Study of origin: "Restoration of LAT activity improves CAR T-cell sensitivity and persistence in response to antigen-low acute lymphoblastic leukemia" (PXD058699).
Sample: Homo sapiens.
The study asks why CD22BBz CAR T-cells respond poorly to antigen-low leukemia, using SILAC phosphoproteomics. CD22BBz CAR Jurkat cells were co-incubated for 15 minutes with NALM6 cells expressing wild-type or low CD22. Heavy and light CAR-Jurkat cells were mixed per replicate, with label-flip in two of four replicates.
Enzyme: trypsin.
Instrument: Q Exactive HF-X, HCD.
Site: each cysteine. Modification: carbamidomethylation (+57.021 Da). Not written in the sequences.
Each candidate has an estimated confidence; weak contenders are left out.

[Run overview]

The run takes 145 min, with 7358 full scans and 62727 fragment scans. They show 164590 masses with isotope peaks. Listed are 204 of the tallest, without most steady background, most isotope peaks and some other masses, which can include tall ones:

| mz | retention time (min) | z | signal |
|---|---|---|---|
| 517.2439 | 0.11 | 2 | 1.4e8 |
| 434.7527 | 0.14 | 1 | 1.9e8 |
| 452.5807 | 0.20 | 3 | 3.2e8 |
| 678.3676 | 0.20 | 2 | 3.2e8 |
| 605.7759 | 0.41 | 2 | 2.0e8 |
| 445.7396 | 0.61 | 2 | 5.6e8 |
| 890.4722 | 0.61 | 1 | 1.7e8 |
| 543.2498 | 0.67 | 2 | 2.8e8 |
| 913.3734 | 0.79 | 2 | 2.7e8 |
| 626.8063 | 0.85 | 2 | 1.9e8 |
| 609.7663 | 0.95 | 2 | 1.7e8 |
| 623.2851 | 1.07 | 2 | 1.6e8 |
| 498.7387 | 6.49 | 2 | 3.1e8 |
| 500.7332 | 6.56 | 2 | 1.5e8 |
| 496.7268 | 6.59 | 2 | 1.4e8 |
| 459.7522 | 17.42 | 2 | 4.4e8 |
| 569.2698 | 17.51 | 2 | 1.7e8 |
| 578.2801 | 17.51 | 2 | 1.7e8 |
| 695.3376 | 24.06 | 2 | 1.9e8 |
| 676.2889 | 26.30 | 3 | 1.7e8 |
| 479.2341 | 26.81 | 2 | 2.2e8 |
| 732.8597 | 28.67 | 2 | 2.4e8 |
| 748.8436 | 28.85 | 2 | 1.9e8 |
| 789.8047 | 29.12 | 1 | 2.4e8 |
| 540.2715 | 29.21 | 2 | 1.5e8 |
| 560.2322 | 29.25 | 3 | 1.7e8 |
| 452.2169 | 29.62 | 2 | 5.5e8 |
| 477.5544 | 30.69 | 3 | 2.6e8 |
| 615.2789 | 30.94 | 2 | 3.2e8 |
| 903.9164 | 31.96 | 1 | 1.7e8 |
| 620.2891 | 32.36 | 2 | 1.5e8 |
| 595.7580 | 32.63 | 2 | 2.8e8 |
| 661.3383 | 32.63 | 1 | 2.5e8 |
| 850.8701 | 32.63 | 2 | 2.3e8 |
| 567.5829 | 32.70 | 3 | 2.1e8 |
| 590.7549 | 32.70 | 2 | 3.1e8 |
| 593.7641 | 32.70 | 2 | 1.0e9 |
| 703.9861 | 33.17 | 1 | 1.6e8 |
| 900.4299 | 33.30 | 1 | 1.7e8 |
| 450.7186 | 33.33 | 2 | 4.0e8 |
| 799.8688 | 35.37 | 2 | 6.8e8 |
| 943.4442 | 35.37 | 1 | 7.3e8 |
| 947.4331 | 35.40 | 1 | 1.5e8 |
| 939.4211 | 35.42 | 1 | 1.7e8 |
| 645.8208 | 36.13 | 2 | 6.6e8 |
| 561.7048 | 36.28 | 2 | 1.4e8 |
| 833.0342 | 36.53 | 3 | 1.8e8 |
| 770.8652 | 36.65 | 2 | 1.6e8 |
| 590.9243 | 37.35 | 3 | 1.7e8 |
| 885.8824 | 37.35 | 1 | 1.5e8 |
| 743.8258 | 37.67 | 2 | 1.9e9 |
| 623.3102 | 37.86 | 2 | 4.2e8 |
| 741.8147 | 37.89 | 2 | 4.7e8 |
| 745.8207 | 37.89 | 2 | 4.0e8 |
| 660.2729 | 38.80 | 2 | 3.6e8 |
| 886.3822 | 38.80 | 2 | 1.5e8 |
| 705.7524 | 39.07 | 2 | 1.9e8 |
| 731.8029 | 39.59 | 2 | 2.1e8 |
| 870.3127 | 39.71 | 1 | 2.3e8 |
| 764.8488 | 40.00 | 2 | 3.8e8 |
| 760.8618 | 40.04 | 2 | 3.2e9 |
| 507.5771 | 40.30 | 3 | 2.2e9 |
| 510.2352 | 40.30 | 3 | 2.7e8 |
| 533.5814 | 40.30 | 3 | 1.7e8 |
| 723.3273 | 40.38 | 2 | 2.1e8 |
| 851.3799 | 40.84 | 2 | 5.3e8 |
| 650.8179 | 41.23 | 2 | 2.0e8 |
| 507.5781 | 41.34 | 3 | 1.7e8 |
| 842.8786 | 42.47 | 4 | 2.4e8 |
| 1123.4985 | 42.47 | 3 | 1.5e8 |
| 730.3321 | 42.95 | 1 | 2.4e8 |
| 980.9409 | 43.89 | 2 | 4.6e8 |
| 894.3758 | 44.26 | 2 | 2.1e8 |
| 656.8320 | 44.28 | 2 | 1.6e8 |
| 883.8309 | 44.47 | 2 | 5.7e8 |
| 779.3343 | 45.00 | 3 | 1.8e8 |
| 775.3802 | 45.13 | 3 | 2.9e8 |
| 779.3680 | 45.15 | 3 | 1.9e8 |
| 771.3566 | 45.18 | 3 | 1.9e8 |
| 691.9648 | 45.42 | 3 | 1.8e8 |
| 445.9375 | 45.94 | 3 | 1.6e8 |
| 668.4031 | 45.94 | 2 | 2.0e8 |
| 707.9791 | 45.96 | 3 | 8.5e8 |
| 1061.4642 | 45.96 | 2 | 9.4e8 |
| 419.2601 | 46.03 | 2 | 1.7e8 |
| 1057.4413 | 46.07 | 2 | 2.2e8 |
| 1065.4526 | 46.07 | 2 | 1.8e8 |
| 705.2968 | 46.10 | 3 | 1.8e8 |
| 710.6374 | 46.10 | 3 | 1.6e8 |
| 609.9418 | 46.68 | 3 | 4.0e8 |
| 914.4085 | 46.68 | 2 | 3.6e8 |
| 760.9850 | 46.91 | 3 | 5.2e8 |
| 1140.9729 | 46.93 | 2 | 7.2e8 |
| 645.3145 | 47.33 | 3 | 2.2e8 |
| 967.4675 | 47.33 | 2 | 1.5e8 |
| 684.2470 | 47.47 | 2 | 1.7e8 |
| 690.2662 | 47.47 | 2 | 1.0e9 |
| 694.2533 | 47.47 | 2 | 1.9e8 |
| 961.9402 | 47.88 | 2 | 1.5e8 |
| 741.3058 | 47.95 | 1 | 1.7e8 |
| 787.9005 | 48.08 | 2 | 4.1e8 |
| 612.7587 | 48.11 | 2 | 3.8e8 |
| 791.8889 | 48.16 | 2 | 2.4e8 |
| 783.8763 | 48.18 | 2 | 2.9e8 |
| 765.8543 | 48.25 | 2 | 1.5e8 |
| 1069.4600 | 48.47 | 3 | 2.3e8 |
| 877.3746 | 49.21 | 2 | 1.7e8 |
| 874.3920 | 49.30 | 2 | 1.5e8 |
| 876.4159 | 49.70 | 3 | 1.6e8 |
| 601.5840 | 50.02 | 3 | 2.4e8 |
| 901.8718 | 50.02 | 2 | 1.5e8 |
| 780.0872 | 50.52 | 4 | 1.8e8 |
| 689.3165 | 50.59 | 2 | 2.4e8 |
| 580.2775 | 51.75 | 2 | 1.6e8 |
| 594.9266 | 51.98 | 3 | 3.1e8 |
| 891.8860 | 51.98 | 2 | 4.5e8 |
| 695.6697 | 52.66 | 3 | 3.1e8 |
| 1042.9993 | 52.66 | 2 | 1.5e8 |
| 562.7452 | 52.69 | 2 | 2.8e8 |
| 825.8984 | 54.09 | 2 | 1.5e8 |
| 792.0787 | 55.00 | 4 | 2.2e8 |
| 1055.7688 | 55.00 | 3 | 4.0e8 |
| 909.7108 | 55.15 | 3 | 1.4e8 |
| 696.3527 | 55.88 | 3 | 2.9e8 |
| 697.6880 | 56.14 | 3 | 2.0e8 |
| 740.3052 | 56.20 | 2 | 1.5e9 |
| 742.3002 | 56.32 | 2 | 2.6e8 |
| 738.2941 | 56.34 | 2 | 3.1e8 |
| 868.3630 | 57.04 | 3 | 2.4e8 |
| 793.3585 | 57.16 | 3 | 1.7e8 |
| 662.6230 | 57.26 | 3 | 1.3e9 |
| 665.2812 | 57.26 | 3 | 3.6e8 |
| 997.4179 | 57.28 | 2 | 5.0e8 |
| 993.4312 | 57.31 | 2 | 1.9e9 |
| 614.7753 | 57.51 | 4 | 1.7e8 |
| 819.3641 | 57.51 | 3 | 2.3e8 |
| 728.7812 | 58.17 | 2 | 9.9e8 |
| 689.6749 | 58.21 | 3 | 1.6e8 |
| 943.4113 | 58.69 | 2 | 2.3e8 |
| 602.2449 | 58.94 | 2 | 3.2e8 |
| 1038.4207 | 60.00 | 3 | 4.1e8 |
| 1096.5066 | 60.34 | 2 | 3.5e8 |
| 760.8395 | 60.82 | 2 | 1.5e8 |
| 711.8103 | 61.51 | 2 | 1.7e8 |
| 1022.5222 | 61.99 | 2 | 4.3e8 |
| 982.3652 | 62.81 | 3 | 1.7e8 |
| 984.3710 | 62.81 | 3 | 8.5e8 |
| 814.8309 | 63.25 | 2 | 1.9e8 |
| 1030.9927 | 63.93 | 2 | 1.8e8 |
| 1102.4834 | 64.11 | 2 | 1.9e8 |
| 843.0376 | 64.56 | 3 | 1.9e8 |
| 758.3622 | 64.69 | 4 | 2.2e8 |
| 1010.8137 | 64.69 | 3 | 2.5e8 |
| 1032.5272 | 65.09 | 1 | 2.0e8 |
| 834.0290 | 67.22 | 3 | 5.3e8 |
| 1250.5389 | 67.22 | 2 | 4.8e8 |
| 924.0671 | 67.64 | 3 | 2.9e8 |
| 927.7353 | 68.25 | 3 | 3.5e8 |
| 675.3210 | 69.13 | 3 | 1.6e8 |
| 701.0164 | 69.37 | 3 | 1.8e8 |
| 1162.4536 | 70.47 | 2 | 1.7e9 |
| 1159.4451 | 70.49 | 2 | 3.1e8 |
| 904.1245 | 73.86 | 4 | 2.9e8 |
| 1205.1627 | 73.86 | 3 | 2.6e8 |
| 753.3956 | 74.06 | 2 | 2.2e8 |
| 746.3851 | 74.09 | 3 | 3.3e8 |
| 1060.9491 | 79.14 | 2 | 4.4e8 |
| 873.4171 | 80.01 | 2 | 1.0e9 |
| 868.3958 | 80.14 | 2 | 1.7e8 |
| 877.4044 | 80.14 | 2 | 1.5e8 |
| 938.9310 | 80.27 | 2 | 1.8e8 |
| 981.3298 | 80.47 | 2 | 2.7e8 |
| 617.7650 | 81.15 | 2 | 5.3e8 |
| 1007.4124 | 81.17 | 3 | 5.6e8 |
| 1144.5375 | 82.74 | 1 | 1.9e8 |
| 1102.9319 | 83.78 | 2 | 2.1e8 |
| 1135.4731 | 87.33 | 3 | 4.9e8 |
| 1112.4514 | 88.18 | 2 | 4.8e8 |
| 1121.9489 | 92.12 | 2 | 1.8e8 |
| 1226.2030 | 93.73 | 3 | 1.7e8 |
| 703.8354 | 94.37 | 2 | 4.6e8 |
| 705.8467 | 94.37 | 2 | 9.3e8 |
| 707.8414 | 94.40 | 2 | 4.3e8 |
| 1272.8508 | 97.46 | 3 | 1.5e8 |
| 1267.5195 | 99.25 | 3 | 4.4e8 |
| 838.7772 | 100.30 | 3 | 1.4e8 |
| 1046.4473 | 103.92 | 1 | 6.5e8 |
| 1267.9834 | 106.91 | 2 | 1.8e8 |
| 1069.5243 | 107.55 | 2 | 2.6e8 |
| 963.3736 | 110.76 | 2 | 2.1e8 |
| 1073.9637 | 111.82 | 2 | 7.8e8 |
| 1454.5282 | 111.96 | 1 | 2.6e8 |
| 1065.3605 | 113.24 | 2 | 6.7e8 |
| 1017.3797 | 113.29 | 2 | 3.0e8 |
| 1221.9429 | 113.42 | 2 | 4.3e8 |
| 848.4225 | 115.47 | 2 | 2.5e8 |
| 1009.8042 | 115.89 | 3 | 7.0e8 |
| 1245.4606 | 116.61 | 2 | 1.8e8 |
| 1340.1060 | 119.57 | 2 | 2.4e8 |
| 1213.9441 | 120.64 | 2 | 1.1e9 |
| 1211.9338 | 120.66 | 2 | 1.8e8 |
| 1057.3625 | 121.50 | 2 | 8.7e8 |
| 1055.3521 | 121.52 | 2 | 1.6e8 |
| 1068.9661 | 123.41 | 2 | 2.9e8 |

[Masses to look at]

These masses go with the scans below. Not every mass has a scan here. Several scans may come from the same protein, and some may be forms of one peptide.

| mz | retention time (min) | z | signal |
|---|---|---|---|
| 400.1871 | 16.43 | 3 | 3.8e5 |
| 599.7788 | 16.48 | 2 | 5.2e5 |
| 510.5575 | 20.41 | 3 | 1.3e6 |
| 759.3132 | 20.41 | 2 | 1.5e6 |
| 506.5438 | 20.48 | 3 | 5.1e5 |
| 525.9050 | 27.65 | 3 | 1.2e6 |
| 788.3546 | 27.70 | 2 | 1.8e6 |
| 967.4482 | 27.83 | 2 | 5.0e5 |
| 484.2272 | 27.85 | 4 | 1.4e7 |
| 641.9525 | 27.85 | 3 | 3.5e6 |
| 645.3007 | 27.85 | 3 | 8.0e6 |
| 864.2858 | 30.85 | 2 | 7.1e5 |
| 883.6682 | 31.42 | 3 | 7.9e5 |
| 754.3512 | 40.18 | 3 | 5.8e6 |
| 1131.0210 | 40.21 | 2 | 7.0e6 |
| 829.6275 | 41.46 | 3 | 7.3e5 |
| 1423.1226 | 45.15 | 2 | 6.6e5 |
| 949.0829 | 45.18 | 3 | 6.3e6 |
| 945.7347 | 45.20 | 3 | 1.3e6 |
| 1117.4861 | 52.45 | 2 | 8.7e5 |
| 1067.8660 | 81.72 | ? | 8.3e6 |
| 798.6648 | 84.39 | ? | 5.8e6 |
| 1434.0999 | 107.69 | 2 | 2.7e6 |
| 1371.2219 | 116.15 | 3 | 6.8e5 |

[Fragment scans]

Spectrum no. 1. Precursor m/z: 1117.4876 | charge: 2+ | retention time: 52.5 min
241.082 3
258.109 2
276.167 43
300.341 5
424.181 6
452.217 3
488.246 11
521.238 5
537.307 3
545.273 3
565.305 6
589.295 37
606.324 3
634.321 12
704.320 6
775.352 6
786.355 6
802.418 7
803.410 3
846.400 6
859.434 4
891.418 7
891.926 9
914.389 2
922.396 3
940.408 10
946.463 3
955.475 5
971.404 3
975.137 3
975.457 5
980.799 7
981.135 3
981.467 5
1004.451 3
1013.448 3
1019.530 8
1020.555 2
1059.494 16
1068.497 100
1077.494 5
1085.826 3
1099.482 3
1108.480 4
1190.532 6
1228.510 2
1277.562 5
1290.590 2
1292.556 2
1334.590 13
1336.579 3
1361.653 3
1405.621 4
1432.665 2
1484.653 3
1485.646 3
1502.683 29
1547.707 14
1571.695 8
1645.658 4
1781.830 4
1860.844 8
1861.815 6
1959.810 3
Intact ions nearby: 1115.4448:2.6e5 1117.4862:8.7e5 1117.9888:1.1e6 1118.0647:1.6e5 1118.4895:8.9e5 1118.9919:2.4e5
Fragment assignments:
1068.50,precursor-H3PO4++
276.17,y2
589.30,y5
1502.68,y15
1547.71,b16-H3PO4
1334.59,y13
634.32,b6-H3PO4
488.25,y4
940.41,y18++
891.93,y18-H3PO4++ 13C
1860.84,b19-H3PO4
1571.70,y16-H3PO4
891.42,y18-H3PO4++
802.42,b8-H3PO4
775.35,y7
1861.82,y18-H2O
846.40,y8
786.36,y16-H3PO4++
565.31,b5
704.32,y6
1190.53,y11
975.46,y9
955.48,y19-H3PO4++
1277.56,y12
1108.48,precursor-H2O++
1645.66,b16
859.43,b9-H3PO4
1405.62,y14
1781.83,y18-H3PO4
946.46,b10-H3PO4
1485.65,y15-NH3
1484.65,y15-H2O
922.40,b18++
971.40,b19-NH3++
1004.45,y19++
537.31,a5
1361.65,b14-H3PO4
452.22,b4
1290.59,b13-H3PO4
258.11,QE internal
1432.67,b15-H3PO4
Candidates:
  [Gln->pyro-Glu]-QDKPLS[Phospho]PAGSSQEAADTPDTR (very high, 99%)

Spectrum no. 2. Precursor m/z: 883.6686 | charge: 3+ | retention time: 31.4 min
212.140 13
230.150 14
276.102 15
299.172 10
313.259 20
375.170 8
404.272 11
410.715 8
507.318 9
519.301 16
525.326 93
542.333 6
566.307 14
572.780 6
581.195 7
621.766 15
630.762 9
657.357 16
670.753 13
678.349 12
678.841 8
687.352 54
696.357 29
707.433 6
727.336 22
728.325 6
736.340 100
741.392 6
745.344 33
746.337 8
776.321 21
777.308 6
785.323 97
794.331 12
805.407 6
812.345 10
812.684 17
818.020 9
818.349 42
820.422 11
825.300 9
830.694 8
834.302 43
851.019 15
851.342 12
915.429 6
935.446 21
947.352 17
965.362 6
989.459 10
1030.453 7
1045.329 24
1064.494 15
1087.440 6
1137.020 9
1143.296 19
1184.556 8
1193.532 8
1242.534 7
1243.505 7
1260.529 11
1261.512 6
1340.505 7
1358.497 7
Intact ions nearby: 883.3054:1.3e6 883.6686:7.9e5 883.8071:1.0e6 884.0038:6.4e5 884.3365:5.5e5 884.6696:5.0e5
Fragment assignments:
1045.33,b16-H2O++
935.45,y7
313.26,y2
657.36,y5
519.30,b4
851.02,precursor-H3PO4+++
1064.49,y8
404.27,b3
820.42,y6
410.72,y6++
1193.53,y9
1358.50,b11-H3PO4
542.33,y4
Candidates:
  R[Label:13C(6)]QIDS[Phospho]S[Phospho]EEDDDEEDYDNDK[Label:2H(4)]R[Label:13C(6)] (high, 90%)

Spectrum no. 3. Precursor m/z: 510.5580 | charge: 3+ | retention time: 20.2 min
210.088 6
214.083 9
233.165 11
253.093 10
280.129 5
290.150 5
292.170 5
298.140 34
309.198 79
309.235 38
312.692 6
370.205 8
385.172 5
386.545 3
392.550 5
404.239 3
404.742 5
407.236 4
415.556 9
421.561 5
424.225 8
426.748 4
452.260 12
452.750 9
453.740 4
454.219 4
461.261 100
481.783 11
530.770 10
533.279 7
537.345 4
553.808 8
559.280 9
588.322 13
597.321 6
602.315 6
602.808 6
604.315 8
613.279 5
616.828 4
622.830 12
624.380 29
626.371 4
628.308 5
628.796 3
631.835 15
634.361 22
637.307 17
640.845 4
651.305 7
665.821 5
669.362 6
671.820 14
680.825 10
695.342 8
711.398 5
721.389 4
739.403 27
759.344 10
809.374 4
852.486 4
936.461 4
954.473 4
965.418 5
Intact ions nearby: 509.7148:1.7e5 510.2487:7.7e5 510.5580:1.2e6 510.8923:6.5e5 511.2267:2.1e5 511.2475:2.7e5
Fragment assignments:
309.20,y2
634.36,y5
637.31,y11-H3PO4++
481.78,y8-H3PO4++
530.77,y8++
680.83,y12-H3PO4++
559.28,y9++
424.23,y3
553.81,y10-H3PO4++
292.17,y2-NH3
Candidates:
  ASS[Phospho]SGPR[Label:13C(6)]S[Phospho]PLDQR[Label:13C(6)] (high, 85%)
  AS[Phospho]SSGPR[Label:13C(6)]S[Phospho]PLDQR[Label:13C(6)] (very low, 15%)
The fragments leave the site open.

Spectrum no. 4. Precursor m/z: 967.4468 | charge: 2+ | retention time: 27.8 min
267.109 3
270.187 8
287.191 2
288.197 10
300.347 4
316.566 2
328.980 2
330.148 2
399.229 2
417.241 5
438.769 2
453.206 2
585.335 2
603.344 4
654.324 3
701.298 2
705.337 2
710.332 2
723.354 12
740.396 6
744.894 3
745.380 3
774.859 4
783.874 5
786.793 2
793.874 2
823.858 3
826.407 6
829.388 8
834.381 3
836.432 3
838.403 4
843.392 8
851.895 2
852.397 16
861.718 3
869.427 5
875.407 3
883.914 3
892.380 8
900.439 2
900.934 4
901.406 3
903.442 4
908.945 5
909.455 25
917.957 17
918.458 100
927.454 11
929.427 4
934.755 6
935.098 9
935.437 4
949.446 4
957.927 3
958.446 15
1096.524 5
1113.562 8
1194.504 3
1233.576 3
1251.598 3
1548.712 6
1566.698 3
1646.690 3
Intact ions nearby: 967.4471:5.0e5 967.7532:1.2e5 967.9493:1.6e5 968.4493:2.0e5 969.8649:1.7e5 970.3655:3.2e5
Fragment assignments:
918.46,precursor-H3PO4++
958.45,precursor-H2O++
723.35,b7-H3PO4
288.20,y2
270.19,y2-H2O
843.39,b15-H3PO4++
892.38,b15++
1113.56,y9
740.40,y6
1548.71,b14-H3PO4
826.41,y14-H3PO4++
417.24,y3
1096.52,b10-H3PO4
869.43,y7
603.34,y5
774.86,b14-H3PO4++
654.32,b6
1646.69,b14
1233.58,b11-H3PO4
823.86,b14++
1194.50,b10
875.41,y14++
267.11,EH internal
744.89,y13-H3PO4++
399.23,y3-H2O
585.34,y5-H2O
793.87,y13++
710.33,b13-H3PO4++
330.15,b3-H2O
453.21,EHSV internal
Candidates:
  SPYGSR[Label:13C(6)]S[Phospho]PFEHSVEHK[Label:2H(4)] (high, 95%)

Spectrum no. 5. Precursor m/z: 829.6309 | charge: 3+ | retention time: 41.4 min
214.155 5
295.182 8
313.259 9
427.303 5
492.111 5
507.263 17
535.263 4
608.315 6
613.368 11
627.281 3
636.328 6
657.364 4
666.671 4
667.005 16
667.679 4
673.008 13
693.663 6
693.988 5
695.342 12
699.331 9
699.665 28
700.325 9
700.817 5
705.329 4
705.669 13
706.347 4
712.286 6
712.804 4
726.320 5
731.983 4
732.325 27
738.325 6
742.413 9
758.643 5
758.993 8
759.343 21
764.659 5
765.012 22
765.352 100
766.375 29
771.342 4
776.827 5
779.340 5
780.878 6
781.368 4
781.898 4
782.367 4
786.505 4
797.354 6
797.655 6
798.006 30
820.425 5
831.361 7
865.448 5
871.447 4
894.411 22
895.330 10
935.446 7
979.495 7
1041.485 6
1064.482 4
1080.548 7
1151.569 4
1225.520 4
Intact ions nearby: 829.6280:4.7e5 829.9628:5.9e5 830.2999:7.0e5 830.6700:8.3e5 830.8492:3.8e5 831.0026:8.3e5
Relative to scan 2, the neutral mass is about 162.11 Da lighter. The peaks in common include that scan's y2, y5, y6, y7 and y8.
Fragment assignments:
313.26,y2
935.45,y7
712.29,y11++
820.43,y6
214.16,a2
657.36,y5
1064.48,y8
Candidates:
  QIDS[Phospho]S[Phospho]EEDDDEEDYDNDK[Label:2H(4)]R[Label:13C(6)] (moderate, 75%)

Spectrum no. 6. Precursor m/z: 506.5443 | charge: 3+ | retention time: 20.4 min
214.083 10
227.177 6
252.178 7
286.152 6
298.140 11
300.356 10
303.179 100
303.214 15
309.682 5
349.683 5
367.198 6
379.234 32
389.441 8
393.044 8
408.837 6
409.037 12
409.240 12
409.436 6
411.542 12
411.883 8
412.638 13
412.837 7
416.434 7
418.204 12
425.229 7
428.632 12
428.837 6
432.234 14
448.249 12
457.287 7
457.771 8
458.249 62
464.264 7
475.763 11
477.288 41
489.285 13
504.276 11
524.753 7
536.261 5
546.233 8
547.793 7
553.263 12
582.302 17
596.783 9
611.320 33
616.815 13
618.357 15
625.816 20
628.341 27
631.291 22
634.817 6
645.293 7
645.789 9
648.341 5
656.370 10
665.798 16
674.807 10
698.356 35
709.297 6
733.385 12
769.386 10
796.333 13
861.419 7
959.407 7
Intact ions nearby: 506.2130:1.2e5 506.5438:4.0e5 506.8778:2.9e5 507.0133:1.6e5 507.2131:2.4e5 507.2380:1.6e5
Fragment assignments:
303.18,y2
611.32,y5-NH3
628.34,y5
631.29,y11-H3PO4++
553.26,y9++
418.20,y3
504.28,y9-H3PO4++
475.76,y8-H3PO4++
674.81,y12-H3PO4++
596.78,y10++
524.75,y8++
547.79,y10-H3PO4++
286.15,y2-NH3
Candidates:
  ASS[Phospho]SGPRS[Phospho]PLDQR (high, 90%)
  AS[Phospho]SSGPRS[Phospho]PLDQR (very low, 5%)
The fragments leave the site open.

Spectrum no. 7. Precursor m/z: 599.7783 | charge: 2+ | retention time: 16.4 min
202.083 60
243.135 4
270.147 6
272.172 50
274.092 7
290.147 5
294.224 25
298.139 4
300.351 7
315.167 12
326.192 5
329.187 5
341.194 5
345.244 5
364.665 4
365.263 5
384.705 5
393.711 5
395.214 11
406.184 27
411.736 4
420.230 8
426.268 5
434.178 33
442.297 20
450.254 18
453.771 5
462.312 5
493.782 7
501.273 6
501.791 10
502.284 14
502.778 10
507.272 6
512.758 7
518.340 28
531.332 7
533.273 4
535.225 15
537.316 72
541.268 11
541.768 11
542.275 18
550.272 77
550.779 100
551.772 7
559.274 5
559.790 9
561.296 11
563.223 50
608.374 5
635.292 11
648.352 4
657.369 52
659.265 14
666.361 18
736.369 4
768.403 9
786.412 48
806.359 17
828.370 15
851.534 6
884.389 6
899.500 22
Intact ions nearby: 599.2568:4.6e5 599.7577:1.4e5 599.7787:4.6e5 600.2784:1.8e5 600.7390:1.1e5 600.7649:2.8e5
Fragment assignments:
202.08,b2
657.37,y6-H3PO4
786.41,y7-H3PO4
899.50,y8-H3PO4
450.25,y8-H3PO4++
315.17,b3
531.33,y4
884.39,y7
507.27,y9-H3PO4++
290.15,y2
393.71,y7-H3PO4++
329.19,y6-H3PO4++
298.14,b3-NH3
Candidates:
  SNLEGS[Phospho]LKDR (very high, 99%)

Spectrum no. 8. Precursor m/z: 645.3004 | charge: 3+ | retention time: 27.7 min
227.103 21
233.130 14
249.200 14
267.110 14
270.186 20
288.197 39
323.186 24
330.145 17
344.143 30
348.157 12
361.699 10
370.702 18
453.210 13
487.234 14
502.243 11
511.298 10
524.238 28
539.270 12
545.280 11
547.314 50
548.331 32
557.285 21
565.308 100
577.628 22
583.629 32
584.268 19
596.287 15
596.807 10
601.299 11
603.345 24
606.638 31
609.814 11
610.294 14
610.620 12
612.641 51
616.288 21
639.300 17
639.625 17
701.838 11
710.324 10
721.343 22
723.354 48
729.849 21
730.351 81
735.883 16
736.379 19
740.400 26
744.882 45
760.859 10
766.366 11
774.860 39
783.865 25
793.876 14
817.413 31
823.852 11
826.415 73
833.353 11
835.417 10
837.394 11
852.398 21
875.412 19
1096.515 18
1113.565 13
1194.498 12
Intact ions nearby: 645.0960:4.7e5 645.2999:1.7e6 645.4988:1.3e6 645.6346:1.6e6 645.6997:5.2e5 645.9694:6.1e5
Same neutral mass as scan 4, at another charge and at about the same time. The peaks in common include that scan's b10, b14++, y2, y5, y6, y9, y13++ and y14++.
Fragment assignments:
826.42,y14-H3PO4++
612.64,precursor-H3PO4+++
723.35,b7-H3PO4
744.88,y13-H3PO4++
774.86,b14-H3PO4++
288.20,y2
740.40,y6
603.35,y5
616.29,y15+++
557.29,y9++
270.19,y2-H2O
875.41,y14++
370.70,y6++
1096.52,b10-H3PO4
639.30,precursor-H2O+++
639.63,precursor-NH3+++
330.15,b3-H2O
793.88,y13++
1113.57,y9
453.21,EHSV internal
1194.50,b10
348.16,b3
823.85,b14++
361.70,y6-H2O++
Candidates:
  SPYGSR[Label:13C(6)]S[Phospho]PFEHSVEHK[Label:2H(4)] (moderate, 80%)
  SPYGS[Phospho]R[Label:13C(6)]SPFEHSVEHK[Label:2H(4)] (very low, 5%)
The fragments leave the site open.

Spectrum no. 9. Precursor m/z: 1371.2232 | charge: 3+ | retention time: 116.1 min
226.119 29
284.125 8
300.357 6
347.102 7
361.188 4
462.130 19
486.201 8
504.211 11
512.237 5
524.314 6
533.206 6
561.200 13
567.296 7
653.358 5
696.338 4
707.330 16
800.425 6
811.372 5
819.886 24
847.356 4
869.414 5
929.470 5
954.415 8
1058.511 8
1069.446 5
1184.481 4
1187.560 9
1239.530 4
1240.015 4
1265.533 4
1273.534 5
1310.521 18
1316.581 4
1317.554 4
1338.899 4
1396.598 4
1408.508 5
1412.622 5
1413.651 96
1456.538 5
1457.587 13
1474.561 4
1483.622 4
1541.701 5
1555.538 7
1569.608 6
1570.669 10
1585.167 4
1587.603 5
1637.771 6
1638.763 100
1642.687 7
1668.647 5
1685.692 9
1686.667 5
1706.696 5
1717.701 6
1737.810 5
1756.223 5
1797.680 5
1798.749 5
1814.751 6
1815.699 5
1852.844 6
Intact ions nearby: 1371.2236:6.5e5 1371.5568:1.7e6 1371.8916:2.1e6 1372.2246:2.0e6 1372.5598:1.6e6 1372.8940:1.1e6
Fragment assignments:
1638.76,y13
1413.65,y11
226.12,PQ internal
819.89,y13++
462.13,CGED internal
707.33,y11++
1187.56,y9
1058.51,y8
347.10,CGE internal
524.31,y4
800.43,y6
1852.84,y15
653.36,y5
1587.60,b13-H3PO4
811.37,y13-NH3++
1541.70,y12
869.41,y14++
929.47,y7
Candidates:
  EDEEMK[Label:2H(4)]T[Phospho]DS[Phospho]DDLLEVCGEDVPQPEEEEFETIER[Label:13C(6)] (high, 90%)

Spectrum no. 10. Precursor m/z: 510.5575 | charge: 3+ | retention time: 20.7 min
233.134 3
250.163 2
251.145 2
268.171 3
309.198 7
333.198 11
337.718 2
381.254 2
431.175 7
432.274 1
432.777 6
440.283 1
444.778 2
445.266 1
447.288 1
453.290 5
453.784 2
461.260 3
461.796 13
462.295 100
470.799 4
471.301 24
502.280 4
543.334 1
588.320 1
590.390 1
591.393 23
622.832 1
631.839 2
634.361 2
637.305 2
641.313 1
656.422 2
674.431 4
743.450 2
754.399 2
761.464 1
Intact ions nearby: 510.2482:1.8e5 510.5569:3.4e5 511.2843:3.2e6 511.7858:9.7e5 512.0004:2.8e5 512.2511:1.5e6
Fragment assignments: -
Candidates: unknown

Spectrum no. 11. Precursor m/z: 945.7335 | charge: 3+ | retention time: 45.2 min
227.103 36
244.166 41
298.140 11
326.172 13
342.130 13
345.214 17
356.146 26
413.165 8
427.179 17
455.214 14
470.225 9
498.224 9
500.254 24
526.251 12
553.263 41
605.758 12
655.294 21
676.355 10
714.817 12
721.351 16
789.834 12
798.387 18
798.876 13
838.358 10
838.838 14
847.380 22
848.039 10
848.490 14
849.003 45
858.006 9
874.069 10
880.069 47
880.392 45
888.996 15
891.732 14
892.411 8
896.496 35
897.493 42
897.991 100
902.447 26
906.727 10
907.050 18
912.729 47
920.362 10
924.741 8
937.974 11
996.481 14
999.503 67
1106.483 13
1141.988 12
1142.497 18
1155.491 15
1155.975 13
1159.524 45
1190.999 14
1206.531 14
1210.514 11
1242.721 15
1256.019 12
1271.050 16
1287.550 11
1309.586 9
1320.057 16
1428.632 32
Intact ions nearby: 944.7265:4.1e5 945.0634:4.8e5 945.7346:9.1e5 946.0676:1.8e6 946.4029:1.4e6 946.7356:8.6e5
Fragment assignments:
999.50,y9
1159.52,y10
244.17,y2
1428.63,y13
356.15,PEE internal
902.45,y8
500.25,y9++
655.29,b12-H3PO4++
1142.50,y10-NH3
345.21,y3
1271.05,y23-H3PO4++
1155.49,y20++
455.21,b4
1206.53,y22-H3PO4++
1191.00,y21++
838.84,b15++
996.48,b9
326.17,b3
1106.48,y20-H3PO4++
526.25,b5
714.82,y13++
920.36,y16++
676.36,y6
498.22,PEEAA internal
1309.59,b12-H3PO4
Candidates:
  VPEEAAQDRPM[Oxidation]S[Phospho]PGDCPPETTETPK (very high, 99%)

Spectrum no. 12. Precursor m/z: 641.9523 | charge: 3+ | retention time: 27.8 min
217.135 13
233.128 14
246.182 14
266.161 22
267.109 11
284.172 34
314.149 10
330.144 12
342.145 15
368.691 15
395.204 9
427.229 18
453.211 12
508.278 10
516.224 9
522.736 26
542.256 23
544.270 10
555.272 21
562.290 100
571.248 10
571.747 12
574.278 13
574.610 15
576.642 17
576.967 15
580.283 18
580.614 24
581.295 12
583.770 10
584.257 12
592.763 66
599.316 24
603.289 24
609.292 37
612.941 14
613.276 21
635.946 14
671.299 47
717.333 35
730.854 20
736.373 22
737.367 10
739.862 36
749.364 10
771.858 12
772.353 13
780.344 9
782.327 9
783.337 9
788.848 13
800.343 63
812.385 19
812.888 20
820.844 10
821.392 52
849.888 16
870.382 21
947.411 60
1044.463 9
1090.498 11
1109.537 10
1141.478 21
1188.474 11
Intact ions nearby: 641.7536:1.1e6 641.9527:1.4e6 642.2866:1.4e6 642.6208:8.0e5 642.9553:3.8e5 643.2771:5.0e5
Fragment assignments:
821.39,y14-H3PO4++
609.29,precursor-H3PO4+++
739.86,y13-H3PO4++
717.33,b7-H3PO4
284.17,y2
599.32,y5
736.37,y6
266.16,y2-H2O
555.27,y9++
870.38,y14++
613.28,y15+++ 13C
368.69,y6++
635.95,precursor-H2O+++
612.94,y15+++
772.35,b14-H3PO4++ 13C
788.85,y13++
453.21,EHSV internal
771.86,b14-H3PO4++
330.14,b3-H2O
1090.50,b10-H3PO4
1188.47,b10
1109.54,y9
820.84,b14++
780.34,y13-NH3++
395.20,y3-H2O
Candidates:
  SPYGSRS[Phospho]PFEHSVEHK (moderate, 80%)
  SPYGS[Phospho]RSPFEHSVEHK (very low, 10%)
The fragments leave the site open.

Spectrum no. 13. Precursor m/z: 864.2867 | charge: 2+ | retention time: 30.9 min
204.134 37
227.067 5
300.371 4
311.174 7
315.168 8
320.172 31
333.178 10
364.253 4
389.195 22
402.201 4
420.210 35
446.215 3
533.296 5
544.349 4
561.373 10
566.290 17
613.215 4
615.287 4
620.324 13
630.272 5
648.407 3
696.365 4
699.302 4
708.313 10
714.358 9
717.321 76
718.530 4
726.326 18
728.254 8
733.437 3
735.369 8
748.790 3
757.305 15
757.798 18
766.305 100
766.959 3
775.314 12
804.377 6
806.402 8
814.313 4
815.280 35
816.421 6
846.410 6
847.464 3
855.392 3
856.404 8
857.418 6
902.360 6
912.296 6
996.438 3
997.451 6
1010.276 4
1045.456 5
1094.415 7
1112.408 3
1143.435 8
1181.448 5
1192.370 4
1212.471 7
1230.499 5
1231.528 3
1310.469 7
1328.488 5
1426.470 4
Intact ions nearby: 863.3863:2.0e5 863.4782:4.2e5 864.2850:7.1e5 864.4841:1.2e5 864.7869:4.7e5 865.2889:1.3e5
Fragment assignments:
204.13,y2
420.21,y4
320.17,b2
389.20,b3-H3PO4
620.32,y6
333.18,y3
315.17,y3-H2O
804.38,y8-H3PO4
902.36,y8
533.30,y5
1010.28,b8-H3PO4
402.20,y4-H2O
1426.47,b12-H3PO4
613.22,b5-H3PO4
446.22,b4-H3PO4
Candidates:
  RYS[Phospho]GS[Phospho]DS[Phospho]DSISEGK (very high, 98%)

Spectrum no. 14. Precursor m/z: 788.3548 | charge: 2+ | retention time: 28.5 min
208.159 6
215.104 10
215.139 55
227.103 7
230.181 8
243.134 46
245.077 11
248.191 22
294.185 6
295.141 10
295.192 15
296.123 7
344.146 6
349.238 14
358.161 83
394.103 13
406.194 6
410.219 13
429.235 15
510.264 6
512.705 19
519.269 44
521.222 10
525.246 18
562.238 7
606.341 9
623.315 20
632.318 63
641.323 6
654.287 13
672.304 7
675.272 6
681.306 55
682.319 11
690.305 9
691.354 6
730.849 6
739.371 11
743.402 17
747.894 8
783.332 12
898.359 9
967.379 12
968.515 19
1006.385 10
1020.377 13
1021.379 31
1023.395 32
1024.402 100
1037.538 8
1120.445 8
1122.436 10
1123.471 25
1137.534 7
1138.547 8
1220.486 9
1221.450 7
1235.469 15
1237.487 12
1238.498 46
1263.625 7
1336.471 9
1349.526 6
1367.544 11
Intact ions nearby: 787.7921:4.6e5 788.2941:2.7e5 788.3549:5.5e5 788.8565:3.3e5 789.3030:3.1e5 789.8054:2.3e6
Fragment assignments:
632.32,y12-H3PO4++
681.31,y12++
519.27,y10-H3PO4++
1023.40,b9-H2O
248.19,y2
968.52,y9
743.40,y7
349.24,y3
394.10,PES[Phospho] internal
739.37,precursor-H3PO4++
215.10,b2
606.34,y6
230.18,y2-H2O
1037.54,y10-H3PO4
1263.63,y12-H3PO4
672.30,y12-H2O++
730.85,y13++
Candidates:
  DVPES[Phospho]PQHAADTPK[Label:2H(4)] (very high, 99%)

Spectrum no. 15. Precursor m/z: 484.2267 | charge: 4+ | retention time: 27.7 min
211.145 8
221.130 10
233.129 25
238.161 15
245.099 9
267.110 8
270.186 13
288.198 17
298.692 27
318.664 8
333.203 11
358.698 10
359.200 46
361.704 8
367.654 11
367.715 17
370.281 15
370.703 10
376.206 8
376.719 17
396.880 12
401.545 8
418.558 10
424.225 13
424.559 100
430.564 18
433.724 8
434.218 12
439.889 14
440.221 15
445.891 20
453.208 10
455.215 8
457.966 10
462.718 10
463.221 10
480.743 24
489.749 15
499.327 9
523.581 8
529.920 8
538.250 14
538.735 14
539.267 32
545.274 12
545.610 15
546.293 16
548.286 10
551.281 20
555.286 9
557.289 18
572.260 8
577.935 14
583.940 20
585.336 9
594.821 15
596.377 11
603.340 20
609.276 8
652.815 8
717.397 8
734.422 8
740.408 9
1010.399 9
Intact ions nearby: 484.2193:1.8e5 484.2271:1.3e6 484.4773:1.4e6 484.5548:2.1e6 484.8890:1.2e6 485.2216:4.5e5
Same neutral mass as scan 4, in a different charge state and at about the same time. A modification may sit on another residue here, which would move the fragments between the two sites. Shared peaks include scan 4's y2, y5 and y6.
Fragment assignments:
603.34,y5
557.29,y9++
288.20,y2
270.19,y2-H2O
367.65,b6++
370.70,y6++
548.29,y9-H2O++
585.34,y5-H2O
740.41,y6
318.66,b6-H3PO4++
361.70,y6-H2O++
Candidates:
  S[Phospho]PYGSR[Label:13C(6)]SPFEHSVEHK[Label:2H(4)] (low, 50%)
  SPYGS[Phospho]R[Label:13C(6)]SPFEHSVEHK[Label:2H(4)] (very low, 5%)
  SPYGSR[Label:13C(6)]S[Phospho]PFEHSVEHK[Label:2H(4)] (very low, 5%)
The fragments leave the site open.

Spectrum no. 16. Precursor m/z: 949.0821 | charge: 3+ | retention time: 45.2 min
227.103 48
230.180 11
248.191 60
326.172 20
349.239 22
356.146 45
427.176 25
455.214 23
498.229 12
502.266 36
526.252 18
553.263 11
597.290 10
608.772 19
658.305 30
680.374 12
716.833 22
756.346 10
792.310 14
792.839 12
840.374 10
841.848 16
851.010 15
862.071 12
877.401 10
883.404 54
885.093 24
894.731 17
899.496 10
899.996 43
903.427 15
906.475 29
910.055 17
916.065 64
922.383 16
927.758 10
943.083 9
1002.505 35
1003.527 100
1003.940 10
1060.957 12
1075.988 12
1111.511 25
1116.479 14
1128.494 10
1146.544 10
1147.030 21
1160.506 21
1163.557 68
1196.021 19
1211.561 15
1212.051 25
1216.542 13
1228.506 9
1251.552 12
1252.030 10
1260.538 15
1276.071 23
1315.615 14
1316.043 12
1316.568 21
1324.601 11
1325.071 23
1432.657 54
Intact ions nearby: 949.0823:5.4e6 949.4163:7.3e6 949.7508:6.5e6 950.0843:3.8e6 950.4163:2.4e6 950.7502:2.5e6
Against scan 11, this peptide measures about 10.05 Da heavier. The peaks in common include scan 11's b3, b4 and b5. Moved by the same mass, divided by the ion's charge: scan 11's y20++ to 1160.51, y21++ to 1196.02.
Fragment assignments:
1003.53,y9
1163.56,y10
916.07,y24+++
248.19,y2
1432.66,y13
227.10,PE internal
356.15,PEE internal
502.27,y9++
1002.51,b9
658.31,b12-H3PO4++
906.48,y8
1111.51,y20-H3PO4++
455.21,b4
1325.07,y23++
1276.07,y23-H3PO4++
716.83,y13++
349.24,y3
1147.03,y21-H3PO4++
1160.51,y20++
326.17,b3
1196.02,y21++
526.25,b5
841.85,b15++
922.38,y16++
1260.54,y22++
1211.56,y22-H3PO4++
1315.62,b12-H3PO4
1060.96,y18++
1075.99,y19-H3PO4++
680.37,y6
230.18,y2-H2O
1324.60,y24-H3PO4++
1252.03,y22-NH3++
840.37,b8
597.29,b6
927.76,precursor-CH4SO+++
1128.49,y20-CH4SO++
943.08,precursor-H2O+++
Candidates:
  VPEEAAQDR[Label:13C(6)]PM[Oxidation]S[Phospho]PGDCPPETTETPK[Label:2H(4)] (very high, 99%)

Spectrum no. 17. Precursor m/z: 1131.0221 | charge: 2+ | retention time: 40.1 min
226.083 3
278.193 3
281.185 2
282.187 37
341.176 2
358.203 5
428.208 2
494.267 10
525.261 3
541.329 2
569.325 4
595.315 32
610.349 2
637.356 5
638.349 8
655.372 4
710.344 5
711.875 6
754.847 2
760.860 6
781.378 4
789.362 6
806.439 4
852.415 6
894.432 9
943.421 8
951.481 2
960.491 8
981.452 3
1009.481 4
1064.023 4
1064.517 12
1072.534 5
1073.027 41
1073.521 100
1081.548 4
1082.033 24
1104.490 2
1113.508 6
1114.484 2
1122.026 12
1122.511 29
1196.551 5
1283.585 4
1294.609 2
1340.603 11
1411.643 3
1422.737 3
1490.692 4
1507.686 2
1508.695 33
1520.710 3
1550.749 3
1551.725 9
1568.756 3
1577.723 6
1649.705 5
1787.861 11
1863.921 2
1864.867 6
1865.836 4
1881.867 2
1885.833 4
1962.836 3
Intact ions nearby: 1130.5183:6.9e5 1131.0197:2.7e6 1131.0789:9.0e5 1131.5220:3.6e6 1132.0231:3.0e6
Fragment assignments:
282.19,y2
1508.70,y15
595.32,y5
1122.51,precursor-NH3++
1082.03,precursor-H3PO4++
1122.03,precursor-H2O++
1340.60,y13
1787.86,y18-H3PO4
494.27,y4
894.43,y18-H3PO4++
943.42,y18++
960.49,y19-H3PO4++
852.42,y8
789.36,y16-H3PO4++
1577.72,y16-H3PO4
1649.71,b16-NH3
358.20,b3-H2O
1196.55,y11
710.34,y6
781.38,y7
1283.59,y12
655.37,b6-H3PO4
1490.69,y15-H2O
569.33,b5-NH3
1009.48,y19++
1885.83,y18
981.45,y9
1962.84,b19-NH3
1411.64,y14
1568.76,b16-H3PO4
226.08,b2-H2O
754.85,y15++
1881.87,b19-H3PO4
Candidates:
  QDK[Label:2H(4)]PLS[Phospho]PAGSSQEAADTPDTR[Label:13C(6)] (very high, 99%)

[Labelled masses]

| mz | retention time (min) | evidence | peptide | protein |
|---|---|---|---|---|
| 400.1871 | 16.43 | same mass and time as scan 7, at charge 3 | SNLEGS[Phospho]LKDR | CHD1 |
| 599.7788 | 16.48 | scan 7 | SNLEGS[Phospho]LKDR | CHD1 |
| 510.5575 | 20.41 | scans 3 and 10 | ASS[Phospho]SGPR[Label:13C(6)]S[Phospho]PLDQR[Label:13C(6)] (site uncertain) | CHD1 |
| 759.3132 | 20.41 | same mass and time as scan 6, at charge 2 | ASS[Phospho]SGPRS[Phospho]PLDQR (site uncertain) | CHD1 |
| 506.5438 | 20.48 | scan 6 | ASS[Phospho]SGPRS[Phospho]PLDQR (site uncertain) | CHD1 |
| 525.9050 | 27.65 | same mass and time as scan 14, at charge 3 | DVPES[Phospho]PQHAADTPK[Label:2H(4)] | YJU2B |
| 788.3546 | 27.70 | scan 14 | DVPES[Phospho]PQHAADTPK[Label:2H(4)] | YJU2B |
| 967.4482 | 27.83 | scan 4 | SPYGSR[Label:13C(6)]S[Phospho]PFEHSVEHK[Label:2H(4)] | CHD1 |
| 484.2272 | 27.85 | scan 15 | S[Phospho]PYGSR[Label:13C(6)]SPFEHSVEHK[Label:2H(4)] (uncertain) | CHD1, if the peptide is right |
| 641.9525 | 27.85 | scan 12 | SPYGSRS[Phospho]PFEHSVEHK (site uncertain) | CHD1 |
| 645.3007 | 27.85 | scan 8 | SPYGSR[Label:13C(6)]S[Phospho]PFEHSVEHK[Label:2H(4)] (site uncertain) | CHD1 |
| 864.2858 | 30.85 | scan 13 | RYS[Phospho]GS[Phospho]DS[Phospho]DSISEGK | CHD1 |
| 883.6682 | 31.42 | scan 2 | R[Label:13C(6)]QIDS[Phospho]S[Phospho]EEDDDEEDYDNDK[Label:2H(4)]R[Label:13C(6)] | CHD1 |
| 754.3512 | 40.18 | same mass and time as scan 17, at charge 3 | QDK[Label:2H(4)]PLS[Phospho]PAGSSQEAADTPDTR[Label:13C(6)] | YJU2B |
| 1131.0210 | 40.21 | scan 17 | QDK[Label:2H(4)]PLS[Phospho]PAGSSQEAADTPDTR[Label:13C(6)] | YJU2B |
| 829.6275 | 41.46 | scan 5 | QIDS[Phospho]S[Phospho]EEDDDEEDYDNDK[Label:2H(4)]R[Label:13C(6)] (uncertain) | CHD1, if the peptide is right |
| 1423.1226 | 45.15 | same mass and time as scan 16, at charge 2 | VPEEAAQDR[Label:13C(6)]PM[Oxidation]S[Phospho]PGDCPPETTETPK[Label:2H(4)] | YJU2B |
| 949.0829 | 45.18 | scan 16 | VPEEAAQDR[Label:13C(6)]PM[Oxidation]S[Phospho]PGDCPPETTETPK[Label:2H(4)] | YJU2B |
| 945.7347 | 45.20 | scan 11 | VPEEAAQDRPM[Oxidation]S[Phospho]PGDCPPETTETPK | YJU2B |
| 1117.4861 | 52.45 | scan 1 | [Gln->pyro-Glu]-QDKPLS[Phospho]PAGSSQEAADTPDTR | YJU2B |
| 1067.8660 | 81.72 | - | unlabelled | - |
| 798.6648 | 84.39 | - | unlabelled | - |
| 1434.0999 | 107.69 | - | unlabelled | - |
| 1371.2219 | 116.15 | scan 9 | EDEEMK[Label:2H(4)]T[Phospho]DS[Phospho]DDLLEVCGEDVPQPEEEEFETIER[Label:13C(6)] | CHD1 |

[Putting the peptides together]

- Scans 1, 11, 14, 16 and 17: 3 peptides of Probable splicing factor YJU2B (YJU2B, P13994). These scans cover residues 302-315, 321-345 and 357-377 of its 396 residues.
- Scans 2, 3, 4, 6, 7, 8, 9, 12 and 13: 6 peptides of Chromodomain-helicase-DNA-binding protein 1 (CHD1, O14646). These scans cover residues 211-230, 244-276, 1094-1107, 1617-1626 and 1670-1698 of its 1710 residues. Scans 5 and 15 may belong here too.